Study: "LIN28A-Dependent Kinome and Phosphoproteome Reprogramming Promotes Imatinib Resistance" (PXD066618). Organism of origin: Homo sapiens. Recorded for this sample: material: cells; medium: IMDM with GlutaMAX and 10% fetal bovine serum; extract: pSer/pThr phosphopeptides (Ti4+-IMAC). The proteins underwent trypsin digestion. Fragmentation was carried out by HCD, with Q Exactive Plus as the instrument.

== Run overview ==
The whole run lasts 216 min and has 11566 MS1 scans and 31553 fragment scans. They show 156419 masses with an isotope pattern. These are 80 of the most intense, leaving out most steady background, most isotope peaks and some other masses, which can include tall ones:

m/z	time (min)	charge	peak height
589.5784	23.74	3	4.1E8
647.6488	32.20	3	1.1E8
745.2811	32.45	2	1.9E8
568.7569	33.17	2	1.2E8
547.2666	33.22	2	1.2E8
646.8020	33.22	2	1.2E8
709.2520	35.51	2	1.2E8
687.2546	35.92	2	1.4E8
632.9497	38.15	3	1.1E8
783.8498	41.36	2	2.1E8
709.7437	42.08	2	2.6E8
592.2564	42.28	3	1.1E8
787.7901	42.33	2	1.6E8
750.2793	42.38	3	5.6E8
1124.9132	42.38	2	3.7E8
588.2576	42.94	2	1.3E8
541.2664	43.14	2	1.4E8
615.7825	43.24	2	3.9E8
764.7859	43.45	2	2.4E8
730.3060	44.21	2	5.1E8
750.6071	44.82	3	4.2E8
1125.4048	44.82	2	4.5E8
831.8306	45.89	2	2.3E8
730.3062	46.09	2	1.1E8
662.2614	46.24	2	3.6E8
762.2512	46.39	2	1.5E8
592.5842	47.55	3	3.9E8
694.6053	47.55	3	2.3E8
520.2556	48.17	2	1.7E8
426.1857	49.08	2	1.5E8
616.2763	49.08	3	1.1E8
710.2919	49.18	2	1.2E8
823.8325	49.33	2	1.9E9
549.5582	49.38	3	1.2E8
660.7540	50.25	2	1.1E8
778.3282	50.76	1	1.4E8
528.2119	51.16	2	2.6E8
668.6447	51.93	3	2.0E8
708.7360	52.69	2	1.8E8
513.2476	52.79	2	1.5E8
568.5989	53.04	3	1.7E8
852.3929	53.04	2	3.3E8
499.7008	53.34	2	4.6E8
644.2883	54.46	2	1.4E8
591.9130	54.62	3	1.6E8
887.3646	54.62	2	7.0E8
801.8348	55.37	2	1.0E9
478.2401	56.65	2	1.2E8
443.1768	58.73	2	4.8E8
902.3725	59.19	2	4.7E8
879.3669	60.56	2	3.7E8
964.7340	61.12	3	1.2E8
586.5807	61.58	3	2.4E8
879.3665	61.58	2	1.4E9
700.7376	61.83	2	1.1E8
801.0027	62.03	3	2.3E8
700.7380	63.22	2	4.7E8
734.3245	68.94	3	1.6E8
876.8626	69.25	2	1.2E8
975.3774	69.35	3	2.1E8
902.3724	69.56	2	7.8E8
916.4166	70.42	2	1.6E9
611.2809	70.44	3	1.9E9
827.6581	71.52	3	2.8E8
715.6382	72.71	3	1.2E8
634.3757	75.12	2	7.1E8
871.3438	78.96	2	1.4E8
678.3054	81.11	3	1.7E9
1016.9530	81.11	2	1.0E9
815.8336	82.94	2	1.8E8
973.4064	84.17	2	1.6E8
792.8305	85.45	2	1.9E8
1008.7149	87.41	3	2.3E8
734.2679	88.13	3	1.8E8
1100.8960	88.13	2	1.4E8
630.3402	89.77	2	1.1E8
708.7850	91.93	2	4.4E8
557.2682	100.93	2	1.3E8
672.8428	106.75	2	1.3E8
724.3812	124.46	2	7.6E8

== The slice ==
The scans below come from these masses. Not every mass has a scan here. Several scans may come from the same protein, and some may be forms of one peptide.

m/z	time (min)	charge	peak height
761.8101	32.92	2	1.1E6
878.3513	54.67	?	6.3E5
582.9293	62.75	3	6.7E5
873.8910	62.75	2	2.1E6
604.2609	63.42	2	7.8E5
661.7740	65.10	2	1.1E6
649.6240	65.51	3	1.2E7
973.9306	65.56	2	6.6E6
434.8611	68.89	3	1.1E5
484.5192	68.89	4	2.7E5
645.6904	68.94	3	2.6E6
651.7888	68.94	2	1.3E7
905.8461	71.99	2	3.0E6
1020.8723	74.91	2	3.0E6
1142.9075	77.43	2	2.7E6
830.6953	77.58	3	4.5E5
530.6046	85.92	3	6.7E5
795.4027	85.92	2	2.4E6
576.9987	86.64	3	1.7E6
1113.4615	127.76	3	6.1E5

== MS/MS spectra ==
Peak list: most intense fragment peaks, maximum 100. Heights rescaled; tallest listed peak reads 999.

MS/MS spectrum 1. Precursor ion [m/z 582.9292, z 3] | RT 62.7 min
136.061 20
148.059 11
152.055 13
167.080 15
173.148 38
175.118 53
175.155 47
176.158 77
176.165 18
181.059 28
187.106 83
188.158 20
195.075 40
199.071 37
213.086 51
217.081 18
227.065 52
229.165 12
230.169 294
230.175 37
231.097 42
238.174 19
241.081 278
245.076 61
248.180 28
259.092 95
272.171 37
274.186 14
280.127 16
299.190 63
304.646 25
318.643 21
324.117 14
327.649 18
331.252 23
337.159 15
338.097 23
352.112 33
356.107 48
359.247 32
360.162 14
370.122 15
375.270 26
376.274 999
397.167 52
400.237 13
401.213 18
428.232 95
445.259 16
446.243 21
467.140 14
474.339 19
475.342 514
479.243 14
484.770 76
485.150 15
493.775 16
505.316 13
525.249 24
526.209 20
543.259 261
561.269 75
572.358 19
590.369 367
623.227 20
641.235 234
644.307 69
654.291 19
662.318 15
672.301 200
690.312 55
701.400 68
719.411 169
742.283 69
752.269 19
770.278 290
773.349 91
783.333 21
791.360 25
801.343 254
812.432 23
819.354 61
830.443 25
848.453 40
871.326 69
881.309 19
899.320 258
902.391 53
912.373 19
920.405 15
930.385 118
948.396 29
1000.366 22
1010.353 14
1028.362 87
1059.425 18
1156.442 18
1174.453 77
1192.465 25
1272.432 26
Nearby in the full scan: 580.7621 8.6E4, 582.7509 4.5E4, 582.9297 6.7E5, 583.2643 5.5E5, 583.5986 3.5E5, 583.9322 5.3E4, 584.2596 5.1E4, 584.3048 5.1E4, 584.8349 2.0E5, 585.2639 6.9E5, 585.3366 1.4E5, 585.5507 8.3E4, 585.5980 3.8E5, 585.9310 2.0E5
Assignment: (tmt)-S(ph)EDEEEEDVK(tmt), 99%
Ion assignments: 217.08: int(ED-CO), 227.07: int(ED-H2O), 230.17: intact tag, 231.10: int(EE-CO), 238.17: y2++, 241.08: int(EE-H2O), 245.08: int(ED), 259.09: int(EE), 359.25: y1-NH3, 376.27: y1, 397.17: b1, 428.23: b2-H3PO4, 475.34: y2, 526.21: b2, 543.26: b3-H3PO4, 572.36: y3-H2O, 590.37: y3, 623.23: b3-H2O, 641.24: b3, 672.30: b4-H3PO4, 701.40: y4-H2O, 719.41: y4, 742.28: a4, 752.27: b4-H2O, 770.28: b4, 801.34: b5-H3PO4, 830.44: y5-H2O, 848.45: y5, 871.33: a5, 881.31: b5-H2O, 899.32: b5, 930.39: b6-H3PO4, 1000.37: a6, 1010.35: b6-H2O, 1028.36: b6, 1059.43: b7-H3PO4, 1174.45: b8-H3PO4, 1272.43: b8

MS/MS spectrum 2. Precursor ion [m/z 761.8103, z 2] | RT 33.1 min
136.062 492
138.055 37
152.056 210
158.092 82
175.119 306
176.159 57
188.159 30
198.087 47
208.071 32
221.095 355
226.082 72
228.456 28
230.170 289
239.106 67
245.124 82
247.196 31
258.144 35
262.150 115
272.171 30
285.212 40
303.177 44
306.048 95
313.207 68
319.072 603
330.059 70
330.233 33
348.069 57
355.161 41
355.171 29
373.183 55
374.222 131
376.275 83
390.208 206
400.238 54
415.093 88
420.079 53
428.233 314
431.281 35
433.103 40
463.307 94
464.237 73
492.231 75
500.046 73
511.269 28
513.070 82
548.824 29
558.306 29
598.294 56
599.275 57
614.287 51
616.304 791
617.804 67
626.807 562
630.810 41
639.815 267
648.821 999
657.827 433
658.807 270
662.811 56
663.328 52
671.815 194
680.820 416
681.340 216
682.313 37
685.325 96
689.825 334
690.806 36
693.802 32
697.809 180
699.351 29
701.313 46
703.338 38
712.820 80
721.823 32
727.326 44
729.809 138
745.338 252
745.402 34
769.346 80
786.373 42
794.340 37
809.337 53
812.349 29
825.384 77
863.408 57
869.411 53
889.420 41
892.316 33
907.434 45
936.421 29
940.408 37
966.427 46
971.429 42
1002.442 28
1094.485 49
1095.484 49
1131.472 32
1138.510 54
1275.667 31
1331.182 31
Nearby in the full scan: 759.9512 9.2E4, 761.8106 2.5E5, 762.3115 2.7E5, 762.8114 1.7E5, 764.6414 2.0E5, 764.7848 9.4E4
Assignment: (tmt)-M(ox)DM(ox)TS(ph)PEQSR, 70%; alternatively (tmt)-M(ox)DM(ox)T(ph)SPEQSR, 25%
Too few site-determining ions to place the modification firmly.
Ion assignments, assuming the first: 158.09: y1-NH3, 175.12: y1, 230.17: intact tag, 245.12: y2-NH3, 262.15: y2, 373.18: y3-NH3, 390.21: y3, 428.23: b2-CH4SO, 464.24: a2, 492.23: b2, 598.29: y5-H2O, 599.28: y5-NH3, 616.30: y5, 685.33: y6-H3PO4, 712.82: prec-H3PO4++, 729.81: prec-CH4SO++, 786.37: y7-H3PO4, 809.34: b5-H3PO4

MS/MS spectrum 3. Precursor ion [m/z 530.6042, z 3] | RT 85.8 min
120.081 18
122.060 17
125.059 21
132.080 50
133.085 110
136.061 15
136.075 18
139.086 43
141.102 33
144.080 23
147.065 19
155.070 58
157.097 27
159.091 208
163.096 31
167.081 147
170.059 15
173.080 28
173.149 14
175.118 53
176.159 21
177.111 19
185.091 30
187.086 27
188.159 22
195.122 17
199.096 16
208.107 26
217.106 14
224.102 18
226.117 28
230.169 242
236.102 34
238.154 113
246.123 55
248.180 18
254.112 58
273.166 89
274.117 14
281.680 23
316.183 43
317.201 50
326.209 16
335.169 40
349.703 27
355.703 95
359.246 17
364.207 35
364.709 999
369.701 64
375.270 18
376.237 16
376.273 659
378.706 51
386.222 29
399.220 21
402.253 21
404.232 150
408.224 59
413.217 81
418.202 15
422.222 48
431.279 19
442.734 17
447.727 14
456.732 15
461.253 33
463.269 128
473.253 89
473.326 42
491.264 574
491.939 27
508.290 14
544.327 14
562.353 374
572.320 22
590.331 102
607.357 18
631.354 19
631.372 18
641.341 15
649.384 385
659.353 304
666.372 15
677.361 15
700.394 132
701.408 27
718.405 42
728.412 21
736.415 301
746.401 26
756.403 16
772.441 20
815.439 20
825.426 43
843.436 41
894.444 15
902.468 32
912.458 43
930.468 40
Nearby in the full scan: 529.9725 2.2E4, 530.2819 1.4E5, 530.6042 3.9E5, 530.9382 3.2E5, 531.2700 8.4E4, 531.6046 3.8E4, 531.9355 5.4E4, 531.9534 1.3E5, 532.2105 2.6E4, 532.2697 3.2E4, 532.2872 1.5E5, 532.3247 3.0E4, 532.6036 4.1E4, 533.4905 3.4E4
Assignment: (tmt)-SSSVS(ph)PSSWK(tmt), 98%
Ion assignments: 157.10: int(PS-CO), 159.09: immonium W, 167.08: int(PS-H2O), 185.09: int(PS), 230.17: intact tag, 246.12: int(SW-CO), 273.17: y2-NH3++, 274.12: int(SW), 281.68: y2++, 317.20: b1, 359.25: y1-NH3, 376.24: a2, 376.27: y1, 386.22: b2-H2O, 404.23: b2, 463.27: a3, 473.25: b3-H2O, 491.26: b3, 562.35: y2, 572.32: b4-H2O, 590.33: b4, 631.37: y3-H2O, 649.38: y3, 659.35: b5-H3PO4, 718.41: y4-H2O, 736.42: y4, 756.40: b6-H3PO4, 843.44: b7-H3PO4, 930.47: b8-H3PO4

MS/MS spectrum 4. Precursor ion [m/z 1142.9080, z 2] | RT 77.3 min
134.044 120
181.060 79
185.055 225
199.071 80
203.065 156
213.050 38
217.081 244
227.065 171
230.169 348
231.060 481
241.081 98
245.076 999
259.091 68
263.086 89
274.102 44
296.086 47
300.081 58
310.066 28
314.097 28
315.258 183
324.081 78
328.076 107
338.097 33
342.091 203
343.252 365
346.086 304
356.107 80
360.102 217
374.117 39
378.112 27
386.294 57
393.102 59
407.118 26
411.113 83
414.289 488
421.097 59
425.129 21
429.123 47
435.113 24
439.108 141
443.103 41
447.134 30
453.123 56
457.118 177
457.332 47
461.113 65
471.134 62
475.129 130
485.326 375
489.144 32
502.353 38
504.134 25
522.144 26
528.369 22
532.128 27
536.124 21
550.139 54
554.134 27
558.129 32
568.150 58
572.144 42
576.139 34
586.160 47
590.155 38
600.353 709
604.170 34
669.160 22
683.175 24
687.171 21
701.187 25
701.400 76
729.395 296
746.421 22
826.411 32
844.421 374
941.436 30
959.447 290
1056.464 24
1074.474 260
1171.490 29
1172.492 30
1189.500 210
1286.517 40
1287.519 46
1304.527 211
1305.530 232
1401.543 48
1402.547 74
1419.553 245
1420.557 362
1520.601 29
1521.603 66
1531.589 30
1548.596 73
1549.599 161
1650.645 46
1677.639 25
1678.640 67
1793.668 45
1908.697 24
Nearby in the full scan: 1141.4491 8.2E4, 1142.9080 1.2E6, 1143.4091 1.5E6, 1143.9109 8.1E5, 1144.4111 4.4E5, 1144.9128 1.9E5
Assignment: (tmt)-LAADEDDDDDDEEDDDED, 99%
Ion assignments: 134.04: y1, 203.07: int(DD-CO), 230.17: intact tag, 231.06: int(DD), 241.08: int(EE-H2O), 245.08: y2-H2O, 259.09: int(EE), 263.09: y2, 315.26: a1, 343.25: b1, 346.09: int(DDD), 356.11: int(DEE-H2O), 360.10: y3-H2O, 374.12: int(DEE), 378.11: y3, 386.29: a2, 414.29: b2, 457.33: a3, 461.11: int(DDDD), 475.13: y4-H2O, 485.33: b3, 489.14: int(DDEE), 590.16: y5-H2O, 600.35: b4, 701.40: a5, 729.40: b5, 826.41: b6-H2O, 844.42: b6, 941.44: b7-H2O, 959.45: b7, 1056.46: b8-H2O, 1074.47: b8, 1171.49: b9-H2O, 1172.49: b9-H2O 13C, 1189.50: b9, 1286.52: b10-H2O, 1287.52: b10-H2O 13C, 1304.53: b10, 1305.53: b10 13C, 1401.54: b11-H2O, 1402.55: b11-H2O 13C, 1419.55: b11, 1420.56: b11 13C, 1520.60: a12, 1548.60: b12, 1677.64: b13

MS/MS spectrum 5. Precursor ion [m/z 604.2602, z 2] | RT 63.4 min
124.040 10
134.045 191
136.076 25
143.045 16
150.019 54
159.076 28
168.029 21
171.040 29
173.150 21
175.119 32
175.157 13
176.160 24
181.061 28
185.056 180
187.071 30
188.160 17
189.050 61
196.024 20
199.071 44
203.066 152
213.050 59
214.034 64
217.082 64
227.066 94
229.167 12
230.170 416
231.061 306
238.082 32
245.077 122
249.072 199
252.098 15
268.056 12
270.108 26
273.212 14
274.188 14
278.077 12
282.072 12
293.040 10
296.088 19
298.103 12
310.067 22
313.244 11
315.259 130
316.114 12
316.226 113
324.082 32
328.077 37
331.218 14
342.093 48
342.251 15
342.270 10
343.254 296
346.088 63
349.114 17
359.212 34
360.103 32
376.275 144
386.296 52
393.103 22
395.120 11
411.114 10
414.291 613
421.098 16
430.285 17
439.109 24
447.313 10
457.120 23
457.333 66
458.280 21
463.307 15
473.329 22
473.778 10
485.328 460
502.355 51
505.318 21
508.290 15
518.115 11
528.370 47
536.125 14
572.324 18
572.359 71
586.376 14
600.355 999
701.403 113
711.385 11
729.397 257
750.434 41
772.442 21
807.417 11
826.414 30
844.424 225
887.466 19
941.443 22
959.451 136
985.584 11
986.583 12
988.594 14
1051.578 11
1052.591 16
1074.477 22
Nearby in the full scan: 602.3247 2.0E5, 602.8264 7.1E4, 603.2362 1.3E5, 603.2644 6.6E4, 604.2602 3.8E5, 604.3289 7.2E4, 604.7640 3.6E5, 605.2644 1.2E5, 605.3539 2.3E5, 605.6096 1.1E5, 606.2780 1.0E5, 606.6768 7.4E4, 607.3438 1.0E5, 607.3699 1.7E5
Against scan 4, the neutral mass is about 1077.30 Da lighter. Shared peaks include scan 4's b2, b3, b4, b5, b6, b7, b8 and y1.
Assignment: (tmt)-LAADEDDDD, 99%
Ion assignments: 134.05: y1, 159.08: int(AD-CO), 187.07: int(AD), 217.08: int(DE-CO), 227.07: int(DE-H2O), 230.17: intact tag, 231.06: y2-H2O, 245.08: int(DE), 249.07: y2, 298.10: int(ADE-H2O), 315.26: a1, 316.11: int(ADE), 342.09: int(DED-H2O), 343.25: b1, 346.09: y3-H2O, 360.10: int(DED), 386.30: a2, 414.29: b2, 457.33: a3, 485.33: b3, 572.36: a4, 600.36: b4, 701.40: a5, 711.39: b5-H2O, 729.40: b5, 826.41: b6-H2O, 844.42: b6, 941.44: b7-H2O, 959.45: b7, 1074.48: b8

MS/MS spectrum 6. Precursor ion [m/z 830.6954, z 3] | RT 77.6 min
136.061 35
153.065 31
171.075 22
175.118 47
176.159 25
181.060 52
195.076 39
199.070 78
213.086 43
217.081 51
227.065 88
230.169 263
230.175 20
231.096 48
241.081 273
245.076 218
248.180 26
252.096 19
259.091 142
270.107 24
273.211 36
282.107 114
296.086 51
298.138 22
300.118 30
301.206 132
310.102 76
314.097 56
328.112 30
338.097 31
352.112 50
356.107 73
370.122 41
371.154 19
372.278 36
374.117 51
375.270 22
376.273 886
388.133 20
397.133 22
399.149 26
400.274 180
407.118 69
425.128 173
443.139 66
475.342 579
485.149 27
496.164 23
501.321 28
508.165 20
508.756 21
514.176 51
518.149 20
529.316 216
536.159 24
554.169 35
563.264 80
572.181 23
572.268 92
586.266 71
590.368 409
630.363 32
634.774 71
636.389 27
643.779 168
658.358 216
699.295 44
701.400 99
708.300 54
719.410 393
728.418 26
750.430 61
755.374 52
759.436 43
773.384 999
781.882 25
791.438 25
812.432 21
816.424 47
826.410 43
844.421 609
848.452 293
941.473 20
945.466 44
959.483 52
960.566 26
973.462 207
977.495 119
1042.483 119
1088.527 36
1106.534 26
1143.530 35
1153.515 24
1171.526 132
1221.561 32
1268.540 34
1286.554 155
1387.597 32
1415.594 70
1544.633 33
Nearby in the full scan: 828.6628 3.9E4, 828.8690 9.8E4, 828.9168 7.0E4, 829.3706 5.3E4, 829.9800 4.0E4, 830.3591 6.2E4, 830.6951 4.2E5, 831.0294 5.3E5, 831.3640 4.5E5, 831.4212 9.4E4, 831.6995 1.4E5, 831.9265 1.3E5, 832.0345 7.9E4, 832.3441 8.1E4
Against scan 1, the neutral mass is about 743.30 Da heavier. The peaks in common include that scan's y1, y2, y3, y4 and y5.
Assignment: (tmt)-AVEEDAES(ph)EDEEEEDVK(tmt), 99%
Ion assignments: 217.08: int(ED-CO), 227.07: int(ED-H2O), 230.17: intact tag, 231.10: int(EE-CO), 241.08: int(EE-H2O), 245.08: int(ED), 259.09: int(EE), 273.21: a1, 301.21: b1, 356.11: int(EED-H2O), 370.12: int(EEE-H2O), 372.28: a2, 374.12: int(EED), 376.27: y1, 388.13: int(EEE), 400.27: b2, 475.34: y2, 501.32: a3, 529.32: b3, 590.37: y3, 630.36: a4, 658.36: b4, 701.40: y4-H2O, 719.41: y4, 755.37: b5-H2O, 773.38: b5, 816.42: a6, 826.41: b6-H2O, 844.42: b6, 848.45: y5, 945.47: a7, 959.48: y6-H2O, 973.46: b7, 977.50: y6, 1042.48: b8-H3PO4, 1088.53: y7-H2O, 1106.53: y7, 1171.53: b9-H3PO4, 1221.56: y8, 1286.55: b10-H3PO4, 1415.59: b11-H3PO4, 1544.63: b12-H3PO4

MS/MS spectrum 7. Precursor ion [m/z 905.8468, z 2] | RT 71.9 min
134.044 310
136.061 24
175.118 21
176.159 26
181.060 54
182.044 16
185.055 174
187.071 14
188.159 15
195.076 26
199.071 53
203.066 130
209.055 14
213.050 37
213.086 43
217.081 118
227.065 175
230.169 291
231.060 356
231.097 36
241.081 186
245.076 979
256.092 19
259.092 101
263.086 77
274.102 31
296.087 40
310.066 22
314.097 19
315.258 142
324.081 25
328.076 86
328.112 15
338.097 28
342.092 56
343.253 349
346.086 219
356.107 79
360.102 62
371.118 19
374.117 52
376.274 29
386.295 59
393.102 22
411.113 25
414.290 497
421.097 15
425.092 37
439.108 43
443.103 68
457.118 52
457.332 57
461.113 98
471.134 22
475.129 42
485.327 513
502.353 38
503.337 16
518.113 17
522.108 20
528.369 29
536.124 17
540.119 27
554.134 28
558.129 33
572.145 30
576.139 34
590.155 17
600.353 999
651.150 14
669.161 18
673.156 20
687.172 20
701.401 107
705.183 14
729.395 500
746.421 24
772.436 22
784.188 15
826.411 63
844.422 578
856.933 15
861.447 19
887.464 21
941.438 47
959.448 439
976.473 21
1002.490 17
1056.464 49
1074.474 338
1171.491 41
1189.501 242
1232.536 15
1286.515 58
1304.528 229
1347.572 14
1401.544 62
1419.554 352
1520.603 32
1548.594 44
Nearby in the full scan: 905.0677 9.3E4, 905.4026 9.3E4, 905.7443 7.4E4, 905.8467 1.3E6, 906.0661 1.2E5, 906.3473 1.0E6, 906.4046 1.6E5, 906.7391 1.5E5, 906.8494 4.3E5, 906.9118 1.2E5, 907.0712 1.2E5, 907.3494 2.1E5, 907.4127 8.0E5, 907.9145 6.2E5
Compared with scan 4, the neutral mass is about 474.12 Da lighter. Shared peaks include that scan's b7, b8, b9, b10, b11, b12, y1 and y2.
Assignment: (tmt)-LAADEDDDDDDEED, 99%
Ion assignments: 134.04: y1, 187.07: int(AD), 203.07: int(DD-CO), 230.17: intact tag, 231.06: int(DD), 231.10: int(EE-CO), 241.08: int(EE-H2O), 245.08: y2-H2O, 259.09: int(EE), 263.09: y2, 315.26: a1, 342.09: int(DED-H2O), 343.25: b1, 346.09: int(DDD), 360.10: int(DED), 374.12: y3-H2O, 386.30: a2, 414.29: b2, 457.33: a3, 461.11: int(DDDD), 475.13: int(DEDD), 485.33: b3, 600.35: b4, 701.40: a5, 729.40: b5, 826.41: b6-H2O, 844.42: b6, 941.44: b7-H2O, 959.45: b7, 1056.46: b8-H2O, 1074.47: b8, 1171.49: b9-H2O, 1189.50: b9, 1286.52: b10-H2O, 1304.53: b10, 1401.54: b11-H2O, 1419.55: b11, 1520.60: a12, 1548.59: b12

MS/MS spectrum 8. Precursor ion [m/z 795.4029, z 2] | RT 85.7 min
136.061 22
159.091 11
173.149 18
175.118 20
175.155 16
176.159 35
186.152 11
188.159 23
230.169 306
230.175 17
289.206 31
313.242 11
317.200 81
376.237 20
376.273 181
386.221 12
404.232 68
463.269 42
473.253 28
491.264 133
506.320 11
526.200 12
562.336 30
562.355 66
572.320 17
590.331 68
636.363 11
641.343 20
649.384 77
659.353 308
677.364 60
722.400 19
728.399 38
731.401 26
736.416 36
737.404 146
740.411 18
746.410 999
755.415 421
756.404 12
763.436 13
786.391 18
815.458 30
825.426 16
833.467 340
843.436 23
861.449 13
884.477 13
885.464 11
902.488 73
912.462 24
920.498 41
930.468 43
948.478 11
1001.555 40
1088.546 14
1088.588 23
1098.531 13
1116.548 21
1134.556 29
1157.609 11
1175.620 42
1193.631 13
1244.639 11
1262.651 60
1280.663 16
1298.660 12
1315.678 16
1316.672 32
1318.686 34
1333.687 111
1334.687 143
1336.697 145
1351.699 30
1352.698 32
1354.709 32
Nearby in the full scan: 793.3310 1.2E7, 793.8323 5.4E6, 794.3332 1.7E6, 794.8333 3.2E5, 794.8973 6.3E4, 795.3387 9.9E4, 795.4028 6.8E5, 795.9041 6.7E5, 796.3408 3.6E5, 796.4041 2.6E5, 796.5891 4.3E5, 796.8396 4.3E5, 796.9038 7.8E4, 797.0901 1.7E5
The same neutral mass as scan 3, at another charge and at about the same time. The peaks in common include scan 3's b1, b2, b3, b4, y1, y2, y3 and y4.
Assignment: (tmt)-SSSVS(ph)PSSWK(tmt), 99%
Ion assignments: 159.09: immonium W, 230.17: intact tag, 289.21: a1, 317.20: b1, 376.24: a2, 376.27: y1, 386.22: b2-H2O, 404.23: b2, 463.27: a3, 473.25: b3-H2O, 491.26: b3, 562.34: a4, 562.36: y2, 572.32: b4-H2O, 590.33: b4, 649.38: y3, 659.35: b5-H3PO4, 736.42: y4, 746.41: prec-H3PO4++, 756.40: b6-H3PO4, 786.39: prec-H2O++, 815.46: y5-H2O, 833.47: y5, 843.44: b7-H3PO4, 902.49: y6-H3PO4, 930.47: b8-H3PO4, 1001.56: y7-H3PO4, 1088.59: y8-H3PO4, 1116.55: b9-H3PO4, 1175.62: y9-H3PO4

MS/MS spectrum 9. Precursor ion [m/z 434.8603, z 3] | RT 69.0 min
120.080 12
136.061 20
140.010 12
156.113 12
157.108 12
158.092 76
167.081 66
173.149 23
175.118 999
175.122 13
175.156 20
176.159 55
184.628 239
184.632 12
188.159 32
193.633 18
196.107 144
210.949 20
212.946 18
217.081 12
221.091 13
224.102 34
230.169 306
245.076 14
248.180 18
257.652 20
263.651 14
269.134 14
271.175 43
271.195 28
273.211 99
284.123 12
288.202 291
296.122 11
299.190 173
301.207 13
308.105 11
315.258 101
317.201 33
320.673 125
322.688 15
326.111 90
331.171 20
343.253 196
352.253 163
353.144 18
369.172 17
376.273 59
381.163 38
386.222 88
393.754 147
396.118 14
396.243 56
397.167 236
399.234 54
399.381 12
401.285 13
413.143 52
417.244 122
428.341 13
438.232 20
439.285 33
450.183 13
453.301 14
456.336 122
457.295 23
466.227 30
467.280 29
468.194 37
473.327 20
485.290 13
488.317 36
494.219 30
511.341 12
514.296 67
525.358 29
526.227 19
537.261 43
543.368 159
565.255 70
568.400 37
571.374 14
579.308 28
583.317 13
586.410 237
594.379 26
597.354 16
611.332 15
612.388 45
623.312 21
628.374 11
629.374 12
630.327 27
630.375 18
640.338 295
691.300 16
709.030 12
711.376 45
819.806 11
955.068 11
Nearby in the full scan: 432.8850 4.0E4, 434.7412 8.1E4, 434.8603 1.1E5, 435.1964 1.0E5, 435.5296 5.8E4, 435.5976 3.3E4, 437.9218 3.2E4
Assignment: (tmt)-S(ph)PAGS(ph)PELR, 99%
Ion assignments: 157.11: y1-H2O, 158.09: y1-NH3, 175.12: y1, 230.17: intact tag, 257.65: y4++, 271.18: y2-NH3, 288.20: y2, 320.67: y6-H3PO4++, 369.17: a1, 396.24: b2-H3PO4, 397.17: b1, 399.23: y3-H2O, 417.24: y3, 466.23: a2, 467.28: b3-H3PO4, 494.22: b2, 514.30: y4, 537.26: a3, 565.26: b3, 583.32: y5-H3PO4, 640.34: y6-H3PO4, 691.30: b5-H3PO4, 711.38: y7-H3PO4

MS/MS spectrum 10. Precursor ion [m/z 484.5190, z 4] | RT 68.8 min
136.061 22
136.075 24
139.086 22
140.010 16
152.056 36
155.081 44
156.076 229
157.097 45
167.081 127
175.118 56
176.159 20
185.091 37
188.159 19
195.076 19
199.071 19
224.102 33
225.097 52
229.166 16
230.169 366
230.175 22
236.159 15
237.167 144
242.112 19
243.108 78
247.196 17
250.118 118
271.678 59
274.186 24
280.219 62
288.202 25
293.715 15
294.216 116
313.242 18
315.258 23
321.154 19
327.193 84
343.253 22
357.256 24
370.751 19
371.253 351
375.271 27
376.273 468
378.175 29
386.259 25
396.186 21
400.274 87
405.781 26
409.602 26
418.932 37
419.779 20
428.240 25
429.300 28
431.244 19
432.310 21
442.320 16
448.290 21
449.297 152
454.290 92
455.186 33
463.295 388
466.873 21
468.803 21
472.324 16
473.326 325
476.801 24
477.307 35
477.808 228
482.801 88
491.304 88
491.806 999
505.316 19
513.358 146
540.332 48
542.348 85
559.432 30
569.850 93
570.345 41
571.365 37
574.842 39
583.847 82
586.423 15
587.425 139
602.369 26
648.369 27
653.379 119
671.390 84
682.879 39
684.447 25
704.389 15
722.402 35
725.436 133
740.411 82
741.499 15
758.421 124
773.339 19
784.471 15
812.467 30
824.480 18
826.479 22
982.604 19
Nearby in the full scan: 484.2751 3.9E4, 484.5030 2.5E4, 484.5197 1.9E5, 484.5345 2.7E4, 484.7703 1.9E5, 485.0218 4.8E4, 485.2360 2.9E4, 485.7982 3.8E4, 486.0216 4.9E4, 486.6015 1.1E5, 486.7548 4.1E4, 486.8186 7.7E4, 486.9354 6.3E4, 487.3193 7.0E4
Assignment: (tmt)-K(tmt)PGPSGPSES(ph)PK(tmt), 99%
Ion assignments: 155.08: int(PG), 157.10: int(PS-CO), 167.08: int(PS-H2O), 185.09: int(PS), 224.10: int(GPS-H2O), 230.17: intact tag, 237.17: y2++, 242.11: int(GPS), 271.68: y3-H3PO4++, 294.22: b1++, 371.25: b3++, 376.27: y1, 396.19: int(PGPSG), 419.78: b4++, 428.24: y6-H3PO4++, 454.29: b5-H2O++, 463.30: b5++, 473.33: y2, 482.80: b6-H2O++, 491.81: b6++, 540.33: b7++, 542.35: y3-H3PO4, 559.43: a1, 574.84: b8-H2O++, 583.85: b8++, 587.43: b1, 648.37: b9++, 671.39: y4-H3PO4, 682.88: b10-H3PO4++, 741.50: b3, 758.42: y5-H3PO4, 982.60: b6

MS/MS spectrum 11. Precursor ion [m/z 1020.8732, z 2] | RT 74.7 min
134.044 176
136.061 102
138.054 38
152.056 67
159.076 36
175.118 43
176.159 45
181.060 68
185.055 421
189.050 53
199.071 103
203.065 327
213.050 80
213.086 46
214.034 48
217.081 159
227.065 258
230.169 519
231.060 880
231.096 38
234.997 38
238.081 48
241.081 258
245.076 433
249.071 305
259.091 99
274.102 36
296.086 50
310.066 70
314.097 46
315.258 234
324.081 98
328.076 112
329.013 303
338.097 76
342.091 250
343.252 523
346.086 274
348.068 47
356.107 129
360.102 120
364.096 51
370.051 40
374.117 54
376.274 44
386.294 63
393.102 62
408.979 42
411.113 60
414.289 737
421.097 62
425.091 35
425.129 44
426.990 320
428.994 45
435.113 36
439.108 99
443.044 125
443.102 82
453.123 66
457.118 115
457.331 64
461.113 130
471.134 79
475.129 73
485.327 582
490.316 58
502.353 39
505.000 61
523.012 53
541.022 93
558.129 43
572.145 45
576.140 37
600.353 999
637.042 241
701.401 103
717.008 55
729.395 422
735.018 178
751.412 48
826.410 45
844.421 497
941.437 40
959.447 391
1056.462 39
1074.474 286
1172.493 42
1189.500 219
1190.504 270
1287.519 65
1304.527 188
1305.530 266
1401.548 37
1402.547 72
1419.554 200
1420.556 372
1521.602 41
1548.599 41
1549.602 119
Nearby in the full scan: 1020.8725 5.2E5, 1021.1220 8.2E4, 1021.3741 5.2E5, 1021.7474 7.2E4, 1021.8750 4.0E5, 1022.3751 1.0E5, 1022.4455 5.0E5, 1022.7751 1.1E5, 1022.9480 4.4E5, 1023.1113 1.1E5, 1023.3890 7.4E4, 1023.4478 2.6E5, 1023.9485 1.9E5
Against scan 7, this peptide measures about 230.05 Da heavier. The peaks in common include scan 7's b6, b7, b8, b9, b10, b11, b12 and y1.
Assignment: (tmt)-LAADEDDDDDDEEDDD, 99%
Ion assignments: 134.04: y1, 217.08: int(DE-CO), 227.07: int(DE-H2O), 230.17: intact tag, 231.06: y2-H2O, 231.10: int(EE-CO), 241.08: int(EE-H2O), 245.08: int(DE), 249.07: y2, 259.09: int(EE), 315.26: a1, 342.09: int(DED-H2O), 343.25: b1, 346.09: y3-H2O, 356.11: int(DEE-H2O), 360.10: int(DED), 364.10: y3, 374.12: int(DEE), 386.29: a2, 414.29: b2, 457.33: a3, 461.11: int(DDDD), 475.13: y4-H2O, 485.33: b3, 600.35: b4, 701.40: a5, 729.40: b5, 826.41: b6-H2O, 844.42: b6, 941.44: b7-H2O, 959.45: b7, 1056.46: b8-H2O, 1074.47: b8, 1189.50: b9, 1190.50: b9 13C, 1304.53: b10, 1305.53: b10 13C, 1401.55: b11-H2O, 1419.55: b11, 1548.60: b12

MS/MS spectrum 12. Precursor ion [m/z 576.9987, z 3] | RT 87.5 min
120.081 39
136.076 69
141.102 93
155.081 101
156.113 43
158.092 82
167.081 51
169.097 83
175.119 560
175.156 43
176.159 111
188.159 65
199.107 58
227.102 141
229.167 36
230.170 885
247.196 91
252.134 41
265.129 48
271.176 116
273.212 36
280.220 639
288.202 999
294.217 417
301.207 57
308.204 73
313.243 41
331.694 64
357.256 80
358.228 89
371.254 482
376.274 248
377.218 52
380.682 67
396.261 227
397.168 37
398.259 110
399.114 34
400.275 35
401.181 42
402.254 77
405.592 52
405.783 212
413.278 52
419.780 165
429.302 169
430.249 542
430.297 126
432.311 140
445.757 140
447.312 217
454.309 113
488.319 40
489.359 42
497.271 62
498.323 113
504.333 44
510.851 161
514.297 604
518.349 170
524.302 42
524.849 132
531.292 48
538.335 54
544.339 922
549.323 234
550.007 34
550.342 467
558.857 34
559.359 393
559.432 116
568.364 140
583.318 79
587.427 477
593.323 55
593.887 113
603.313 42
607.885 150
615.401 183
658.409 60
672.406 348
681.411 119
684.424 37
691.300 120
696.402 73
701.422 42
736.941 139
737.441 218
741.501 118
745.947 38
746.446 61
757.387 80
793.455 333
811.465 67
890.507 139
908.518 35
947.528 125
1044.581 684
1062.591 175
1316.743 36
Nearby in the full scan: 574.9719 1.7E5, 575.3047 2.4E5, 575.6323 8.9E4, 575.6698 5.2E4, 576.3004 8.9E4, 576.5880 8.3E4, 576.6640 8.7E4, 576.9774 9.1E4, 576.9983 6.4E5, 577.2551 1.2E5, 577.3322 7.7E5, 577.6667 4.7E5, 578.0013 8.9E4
Assignment: (tmt)-K(tmt)PGPPLS(ph)PEIR, 99%
Ion assignments: 155.08: int(PG), 158.09: y1-NH3, 175.12: y1, 199.11: int(PE-CO), 227.10: int(PE), 230.17: intact tag, 252.13: int(PGP), 271.18: y2-NH3, 288.20: y2, 294.22: b1++, 371.25: b3++, 419.78: b4++, 445.76: y8-H3PO4++, 497.27: y4-NH3, 514.30: y4, 524.85: b6++, 544.34: prec-H3PO4+++, 559.36: b7-H3PO4++, 559.43: a1, 583.32: y5-H3PO4, 587.43: b1, 607.89: b8-H3PO4++, 672.41: b9-H3PO4++, 696.40: y6-H3PO4, 741.50: b3, 793.46: y7-H3PO4, 890.51: y8-H3PO4, 947.53: y9-H3PO4, 1044.58: y10-H3PO4

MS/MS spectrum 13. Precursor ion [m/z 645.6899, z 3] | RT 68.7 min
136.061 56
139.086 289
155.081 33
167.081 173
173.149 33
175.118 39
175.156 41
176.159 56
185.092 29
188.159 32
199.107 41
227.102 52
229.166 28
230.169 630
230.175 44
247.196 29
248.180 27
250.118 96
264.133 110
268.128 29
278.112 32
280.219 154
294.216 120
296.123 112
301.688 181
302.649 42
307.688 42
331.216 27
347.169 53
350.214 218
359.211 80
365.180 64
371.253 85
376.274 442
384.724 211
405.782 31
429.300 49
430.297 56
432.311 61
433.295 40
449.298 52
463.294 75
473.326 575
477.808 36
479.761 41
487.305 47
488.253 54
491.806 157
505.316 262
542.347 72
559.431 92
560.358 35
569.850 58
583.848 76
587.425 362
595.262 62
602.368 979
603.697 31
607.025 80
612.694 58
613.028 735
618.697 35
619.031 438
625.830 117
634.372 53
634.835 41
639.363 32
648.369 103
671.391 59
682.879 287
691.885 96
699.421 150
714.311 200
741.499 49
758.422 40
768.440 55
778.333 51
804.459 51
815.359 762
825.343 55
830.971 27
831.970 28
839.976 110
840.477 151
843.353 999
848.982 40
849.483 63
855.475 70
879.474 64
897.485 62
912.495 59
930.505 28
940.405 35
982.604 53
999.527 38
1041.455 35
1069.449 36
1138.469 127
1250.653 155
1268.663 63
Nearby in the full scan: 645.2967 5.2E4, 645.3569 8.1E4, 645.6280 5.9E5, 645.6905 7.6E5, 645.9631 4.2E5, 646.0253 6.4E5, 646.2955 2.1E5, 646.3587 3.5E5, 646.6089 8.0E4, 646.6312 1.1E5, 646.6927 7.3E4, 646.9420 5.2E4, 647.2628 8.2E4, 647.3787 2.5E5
Same neutral mass as scan 10, in a different charge state and at about the same time. Shared peaks include that scan's b3++, b5++, b6, b6++, b8++, b9++, y1 and y2.
Assignment: (tmt)-K(tmt)PGPSGPSES(ph)PK(tmt), 90%; alternatively (tmt)-K(tmt)PGPSGPS(ph)ESPK(tmt), 5%
Too few site-determining ions to place the modification firmly.
Ion assignments, assuming the first: 230.17: intact tag, 294.22: b1++, 371.25: b3++, 376.27: y1, 463.29: b5++, 473.33: y2, 491.81: b6++, 542.35: y3-H3PO4, 559.43: a1, 583.85: b8++, 587.43: b1, 613.03: prec-H3PO4+++, 625.83: y11-H3PO4++, 639.36: b9-H2O++, 648.37: b9++, 671.39: y4-H3PO4, 682.88: b10-H3PO4++, 741.50: b3, 758.42: y5-H3PO4, 855.48: y6-H3PO4, 912.50: y7-H3PO4, 982.60: b6, 999.53: y8-H3PO4, 1250.65: y11-H3PO4

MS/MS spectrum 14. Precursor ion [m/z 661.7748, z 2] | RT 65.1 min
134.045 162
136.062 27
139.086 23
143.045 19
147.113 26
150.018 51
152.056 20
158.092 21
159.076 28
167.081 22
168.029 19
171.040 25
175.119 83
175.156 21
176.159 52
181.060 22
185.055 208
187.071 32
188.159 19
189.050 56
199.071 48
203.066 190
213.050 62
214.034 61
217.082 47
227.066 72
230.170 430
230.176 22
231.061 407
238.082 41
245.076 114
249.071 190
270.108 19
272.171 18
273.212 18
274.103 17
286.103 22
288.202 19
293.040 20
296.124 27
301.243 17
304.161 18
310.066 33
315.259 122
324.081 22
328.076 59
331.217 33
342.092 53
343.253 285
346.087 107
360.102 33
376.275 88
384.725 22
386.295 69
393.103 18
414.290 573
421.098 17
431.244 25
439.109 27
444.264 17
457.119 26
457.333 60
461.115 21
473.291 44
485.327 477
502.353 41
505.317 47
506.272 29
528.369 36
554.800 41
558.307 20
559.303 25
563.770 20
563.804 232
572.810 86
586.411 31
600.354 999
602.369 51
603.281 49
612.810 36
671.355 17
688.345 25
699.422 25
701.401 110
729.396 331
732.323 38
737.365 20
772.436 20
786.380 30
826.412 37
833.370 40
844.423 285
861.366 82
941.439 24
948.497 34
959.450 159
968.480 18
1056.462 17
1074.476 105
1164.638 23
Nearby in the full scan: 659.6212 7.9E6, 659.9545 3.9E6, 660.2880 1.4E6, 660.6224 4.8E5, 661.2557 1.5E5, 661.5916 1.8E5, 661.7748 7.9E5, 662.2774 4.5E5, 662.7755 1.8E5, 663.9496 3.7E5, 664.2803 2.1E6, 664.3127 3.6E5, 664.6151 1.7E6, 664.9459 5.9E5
Compared with scan 5, this peptide measures about 115.03 Da heavier. The peaks in common include scan 5's b3, b4, b5, b6, b7, b8, y1 and y2.
Assignment: (tmt)-LAADEDDDDD, 99%
Ion assignments: 134.05: y1, 159.08: int(AD-CO), 187.07: int(AD), 217.08: int(DE-CO), 227.07: int(DE-H2O), 230.17: intact tag, 231.06: y2-H2O, 245.08: int(DE), 249.07: y2, 315.26: a1, 342.09: int(DED-H2O), 343.25: b1, 346.09: y3-H2O, 360.10: int(DED), 386.30: a2, 414.29: b2, 457.33: a3, 461.12: y4-H2O, 485.33: b3, 600.35: b4, 701.40: a5, 729.40: b5, 826.41: b6-H2O, 844.42: b6, 941.44: b7-H2O, 959.45: b7, 1056.46: b8-H2O, 1074.48: b8

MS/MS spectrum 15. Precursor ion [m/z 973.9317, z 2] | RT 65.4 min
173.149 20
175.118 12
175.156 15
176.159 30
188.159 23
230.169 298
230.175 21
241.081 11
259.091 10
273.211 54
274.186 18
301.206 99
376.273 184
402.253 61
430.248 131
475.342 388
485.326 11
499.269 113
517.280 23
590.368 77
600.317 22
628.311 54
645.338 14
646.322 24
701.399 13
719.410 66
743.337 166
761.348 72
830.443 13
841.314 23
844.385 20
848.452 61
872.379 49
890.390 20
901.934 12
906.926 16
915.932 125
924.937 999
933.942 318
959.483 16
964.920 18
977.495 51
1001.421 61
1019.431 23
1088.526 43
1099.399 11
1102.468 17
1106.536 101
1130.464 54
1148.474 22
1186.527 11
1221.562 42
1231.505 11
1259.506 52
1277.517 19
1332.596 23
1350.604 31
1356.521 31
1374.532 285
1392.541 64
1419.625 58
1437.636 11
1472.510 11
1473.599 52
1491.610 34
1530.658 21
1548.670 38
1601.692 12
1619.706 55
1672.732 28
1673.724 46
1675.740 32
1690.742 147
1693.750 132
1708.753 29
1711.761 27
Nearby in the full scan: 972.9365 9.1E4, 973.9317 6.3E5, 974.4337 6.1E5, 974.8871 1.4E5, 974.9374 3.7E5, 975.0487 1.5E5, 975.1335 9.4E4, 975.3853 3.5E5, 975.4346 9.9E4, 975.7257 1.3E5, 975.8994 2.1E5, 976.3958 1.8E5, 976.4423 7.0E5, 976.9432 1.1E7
Against scan 1, this peptide measures about 200.08 Da heavier. Shared peaks include that scan's y1, y2, y3, y4 and y5. Shifted by that mass: scan 1's b3 to 841.31 (b5 here), b5 to 1099.40 (b7 here), b8 to 1472.51 (b10 here).
Assignment: (tmt)-AES(ph)EDEEEEDVK(tmt), 99%
Ion assignments: 230.17: intact tag, 241.08: int(EE-H2O), 259.09: int(EE), 273.21: a1, 301.21: b1, 376.27: y1, 402.25: a2, 430.25: b2, 475.34: y2, 499.27: b3-H3PO4, 590.37: y3, 628.31: b4-H3PO4, 701.40: y4-H2O, 719.41: y4, 743.34: b5-H3PO4, 830.44: y5-H2O, 841.31: b5, 848.45: y5, 872.38: b6-H3PO4, 924.94: prec-H3PO4++, 959.48: y6-H2O, 964.92: prec-H2O++, 977.50: y6, 1001.42: b7-H3PO4, 1088.53: y7-H2O, 1099.40: b7, 1106.54: y7, 1130.46: b8-H3PO4, 1221.56: y8, 1259.51: b9-H3PO4, 1332.60: y9-H2O, 1350.60: y9, 1374.53: b10-H3PO4, 1419.63: y10-H3PO4, 1472.51: b10, 1473.60: b11-H3PO4, 1548.67: y11-H3PO4

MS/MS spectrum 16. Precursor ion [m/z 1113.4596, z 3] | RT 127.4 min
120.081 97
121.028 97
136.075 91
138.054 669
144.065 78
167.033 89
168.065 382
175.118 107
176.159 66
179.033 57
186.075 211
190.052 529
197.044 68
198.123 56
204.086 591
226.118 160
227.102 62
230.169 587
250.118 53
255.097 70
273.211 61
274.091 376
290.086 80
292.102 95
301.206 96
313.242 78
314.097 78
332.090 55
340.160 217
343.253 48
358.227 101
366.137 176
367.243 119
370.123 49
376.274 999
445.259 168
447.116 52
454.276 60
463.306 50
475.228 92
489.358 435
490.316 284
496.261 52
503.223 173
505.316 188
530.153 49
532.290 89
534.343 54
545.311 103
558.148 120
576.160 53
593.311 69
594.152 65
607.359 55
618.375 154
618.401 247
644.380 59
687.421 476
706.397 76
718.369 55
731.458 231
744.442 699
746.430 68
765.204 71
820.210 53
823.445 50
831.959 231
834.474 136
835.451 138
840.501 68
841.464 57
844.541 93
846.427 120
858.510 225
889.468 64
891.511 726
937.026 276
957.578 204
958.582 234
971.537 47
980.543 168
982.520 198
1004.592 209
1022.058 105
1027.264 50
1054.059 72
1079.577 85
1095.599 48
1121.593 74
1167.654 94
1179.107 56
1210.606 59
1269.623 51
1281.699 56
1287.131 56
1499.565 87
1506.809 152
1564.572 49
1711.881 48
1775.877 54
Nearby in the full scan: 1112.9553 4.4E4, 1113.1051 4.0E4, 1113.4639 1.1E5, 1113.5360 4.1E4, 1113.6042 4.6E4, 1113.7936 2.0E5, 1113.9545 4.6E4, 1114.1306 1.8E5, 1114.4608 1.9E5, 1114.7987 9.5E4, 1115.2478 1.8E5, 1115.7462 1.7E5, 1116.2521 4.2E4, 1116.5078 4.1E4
Assignment: (ac)-MEDS(ph)MDMDMS(ph)PLRPQNYLFGC(cam)ELK(tmt), 70%; alternatively (ac)-MEDSMDMDMS(ph)PLRPQNY(ph)LFGC(cam)ELK(tmt), 10%
Too few site-determining ions to place the modification firmly.
Ion assignments, assuming the first: 120.08: immonium F, 136.08: immonium Y, 230.17: intact tag, 376.27: y1, 489.36: y2, 618.40: y3, 835.45: y5, 982.52: y6, 1095.60: y7

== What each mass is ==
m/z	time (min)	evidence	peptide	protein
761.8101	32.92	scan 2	(tmt)-M(ox)DM(ox)TS(ph)PEQSR (site uncertain)	CHAMP1
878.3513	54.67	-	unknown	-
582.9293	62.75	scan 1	(tmt)-S(ph)EDEEEEDVK(tmt)	NPM1
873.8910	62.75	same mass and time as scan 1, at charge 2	(tmt)-S(ph)EDEEEEDVK(tmt)	NPM1
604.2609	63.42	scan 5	(tmt)-LAADEDDDD	NPM1
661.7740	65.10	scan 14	(tmt)-LAADEDDDDD	NPM1
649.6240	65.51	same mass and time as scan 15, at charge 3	(tmt)-AES(ph)EDEEEEDVK(tmt)	NPM1
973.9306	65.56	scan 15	(tmt)-AES(ph)EDEEEEDVK(tmt)	NPM1
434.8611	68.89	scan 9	(tmt)-S(ph)PAGS(ph)PELR	CHAMP1
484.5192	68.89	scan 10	(tmt)-K(tmt)PGPSGPSES(ph)PK(tmt)	CHAMP1
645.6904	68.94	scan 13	(tmt)-K(tmt)PGPSGPSES(ph)PK(tmt) (site uncertain)	CHAMP1
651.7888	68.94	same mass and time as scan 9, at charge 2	(tmt)-S(ph)PAGS(ph)PELR	CHAMP1
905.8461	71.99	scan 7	(tmt)-LAADEDDDDDDEED	NPM1
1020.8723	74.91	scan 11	(tmt)-LAADEDDDDDDEEDDD	NPM1
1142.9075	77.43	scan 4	(tmt)-LAADEDDDDDDEEDDDED	NPM1
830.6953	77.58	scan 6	(tmt)-AVEEDAES(ph)EDEEEEDVK(tmt)	NPM1
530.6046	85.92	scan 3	(tmt)-SSSVS(ph)PSSWK(tmt)	CHAMP1
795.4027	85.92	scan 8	(tmt)-SSSVS(ph)PSSWK(tmt)	CHAMP1
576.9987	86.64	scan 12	(tmt)-K(tmt)PGPPLS(ph)PEIR	CHAMP1
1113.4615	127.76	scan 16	(ac)-MEDS(ph)MDMDMS(ph)PLRPQNYLFGC(cam)ELK(tmt) (site uncertain)	NPM1

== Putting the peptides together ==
- Scans 1, 4, 5, 6, 7, 11, 14, 15 and 16: 9 peptides of Nucleophosmin (NPM1, P06748). These scans cover residues 1-24, 118-134 and 158-175 of its 294 residues.
- Scans 2, 3, 8, 9, 10, 12 and 13: 5 peptides of Chromosome alignment-maintaining phosphoprotein 1 (CHAMP1, Q96JM3). These scans cover residues 372-381, 421-440, 498-509 and 671-680 of its 812 residues.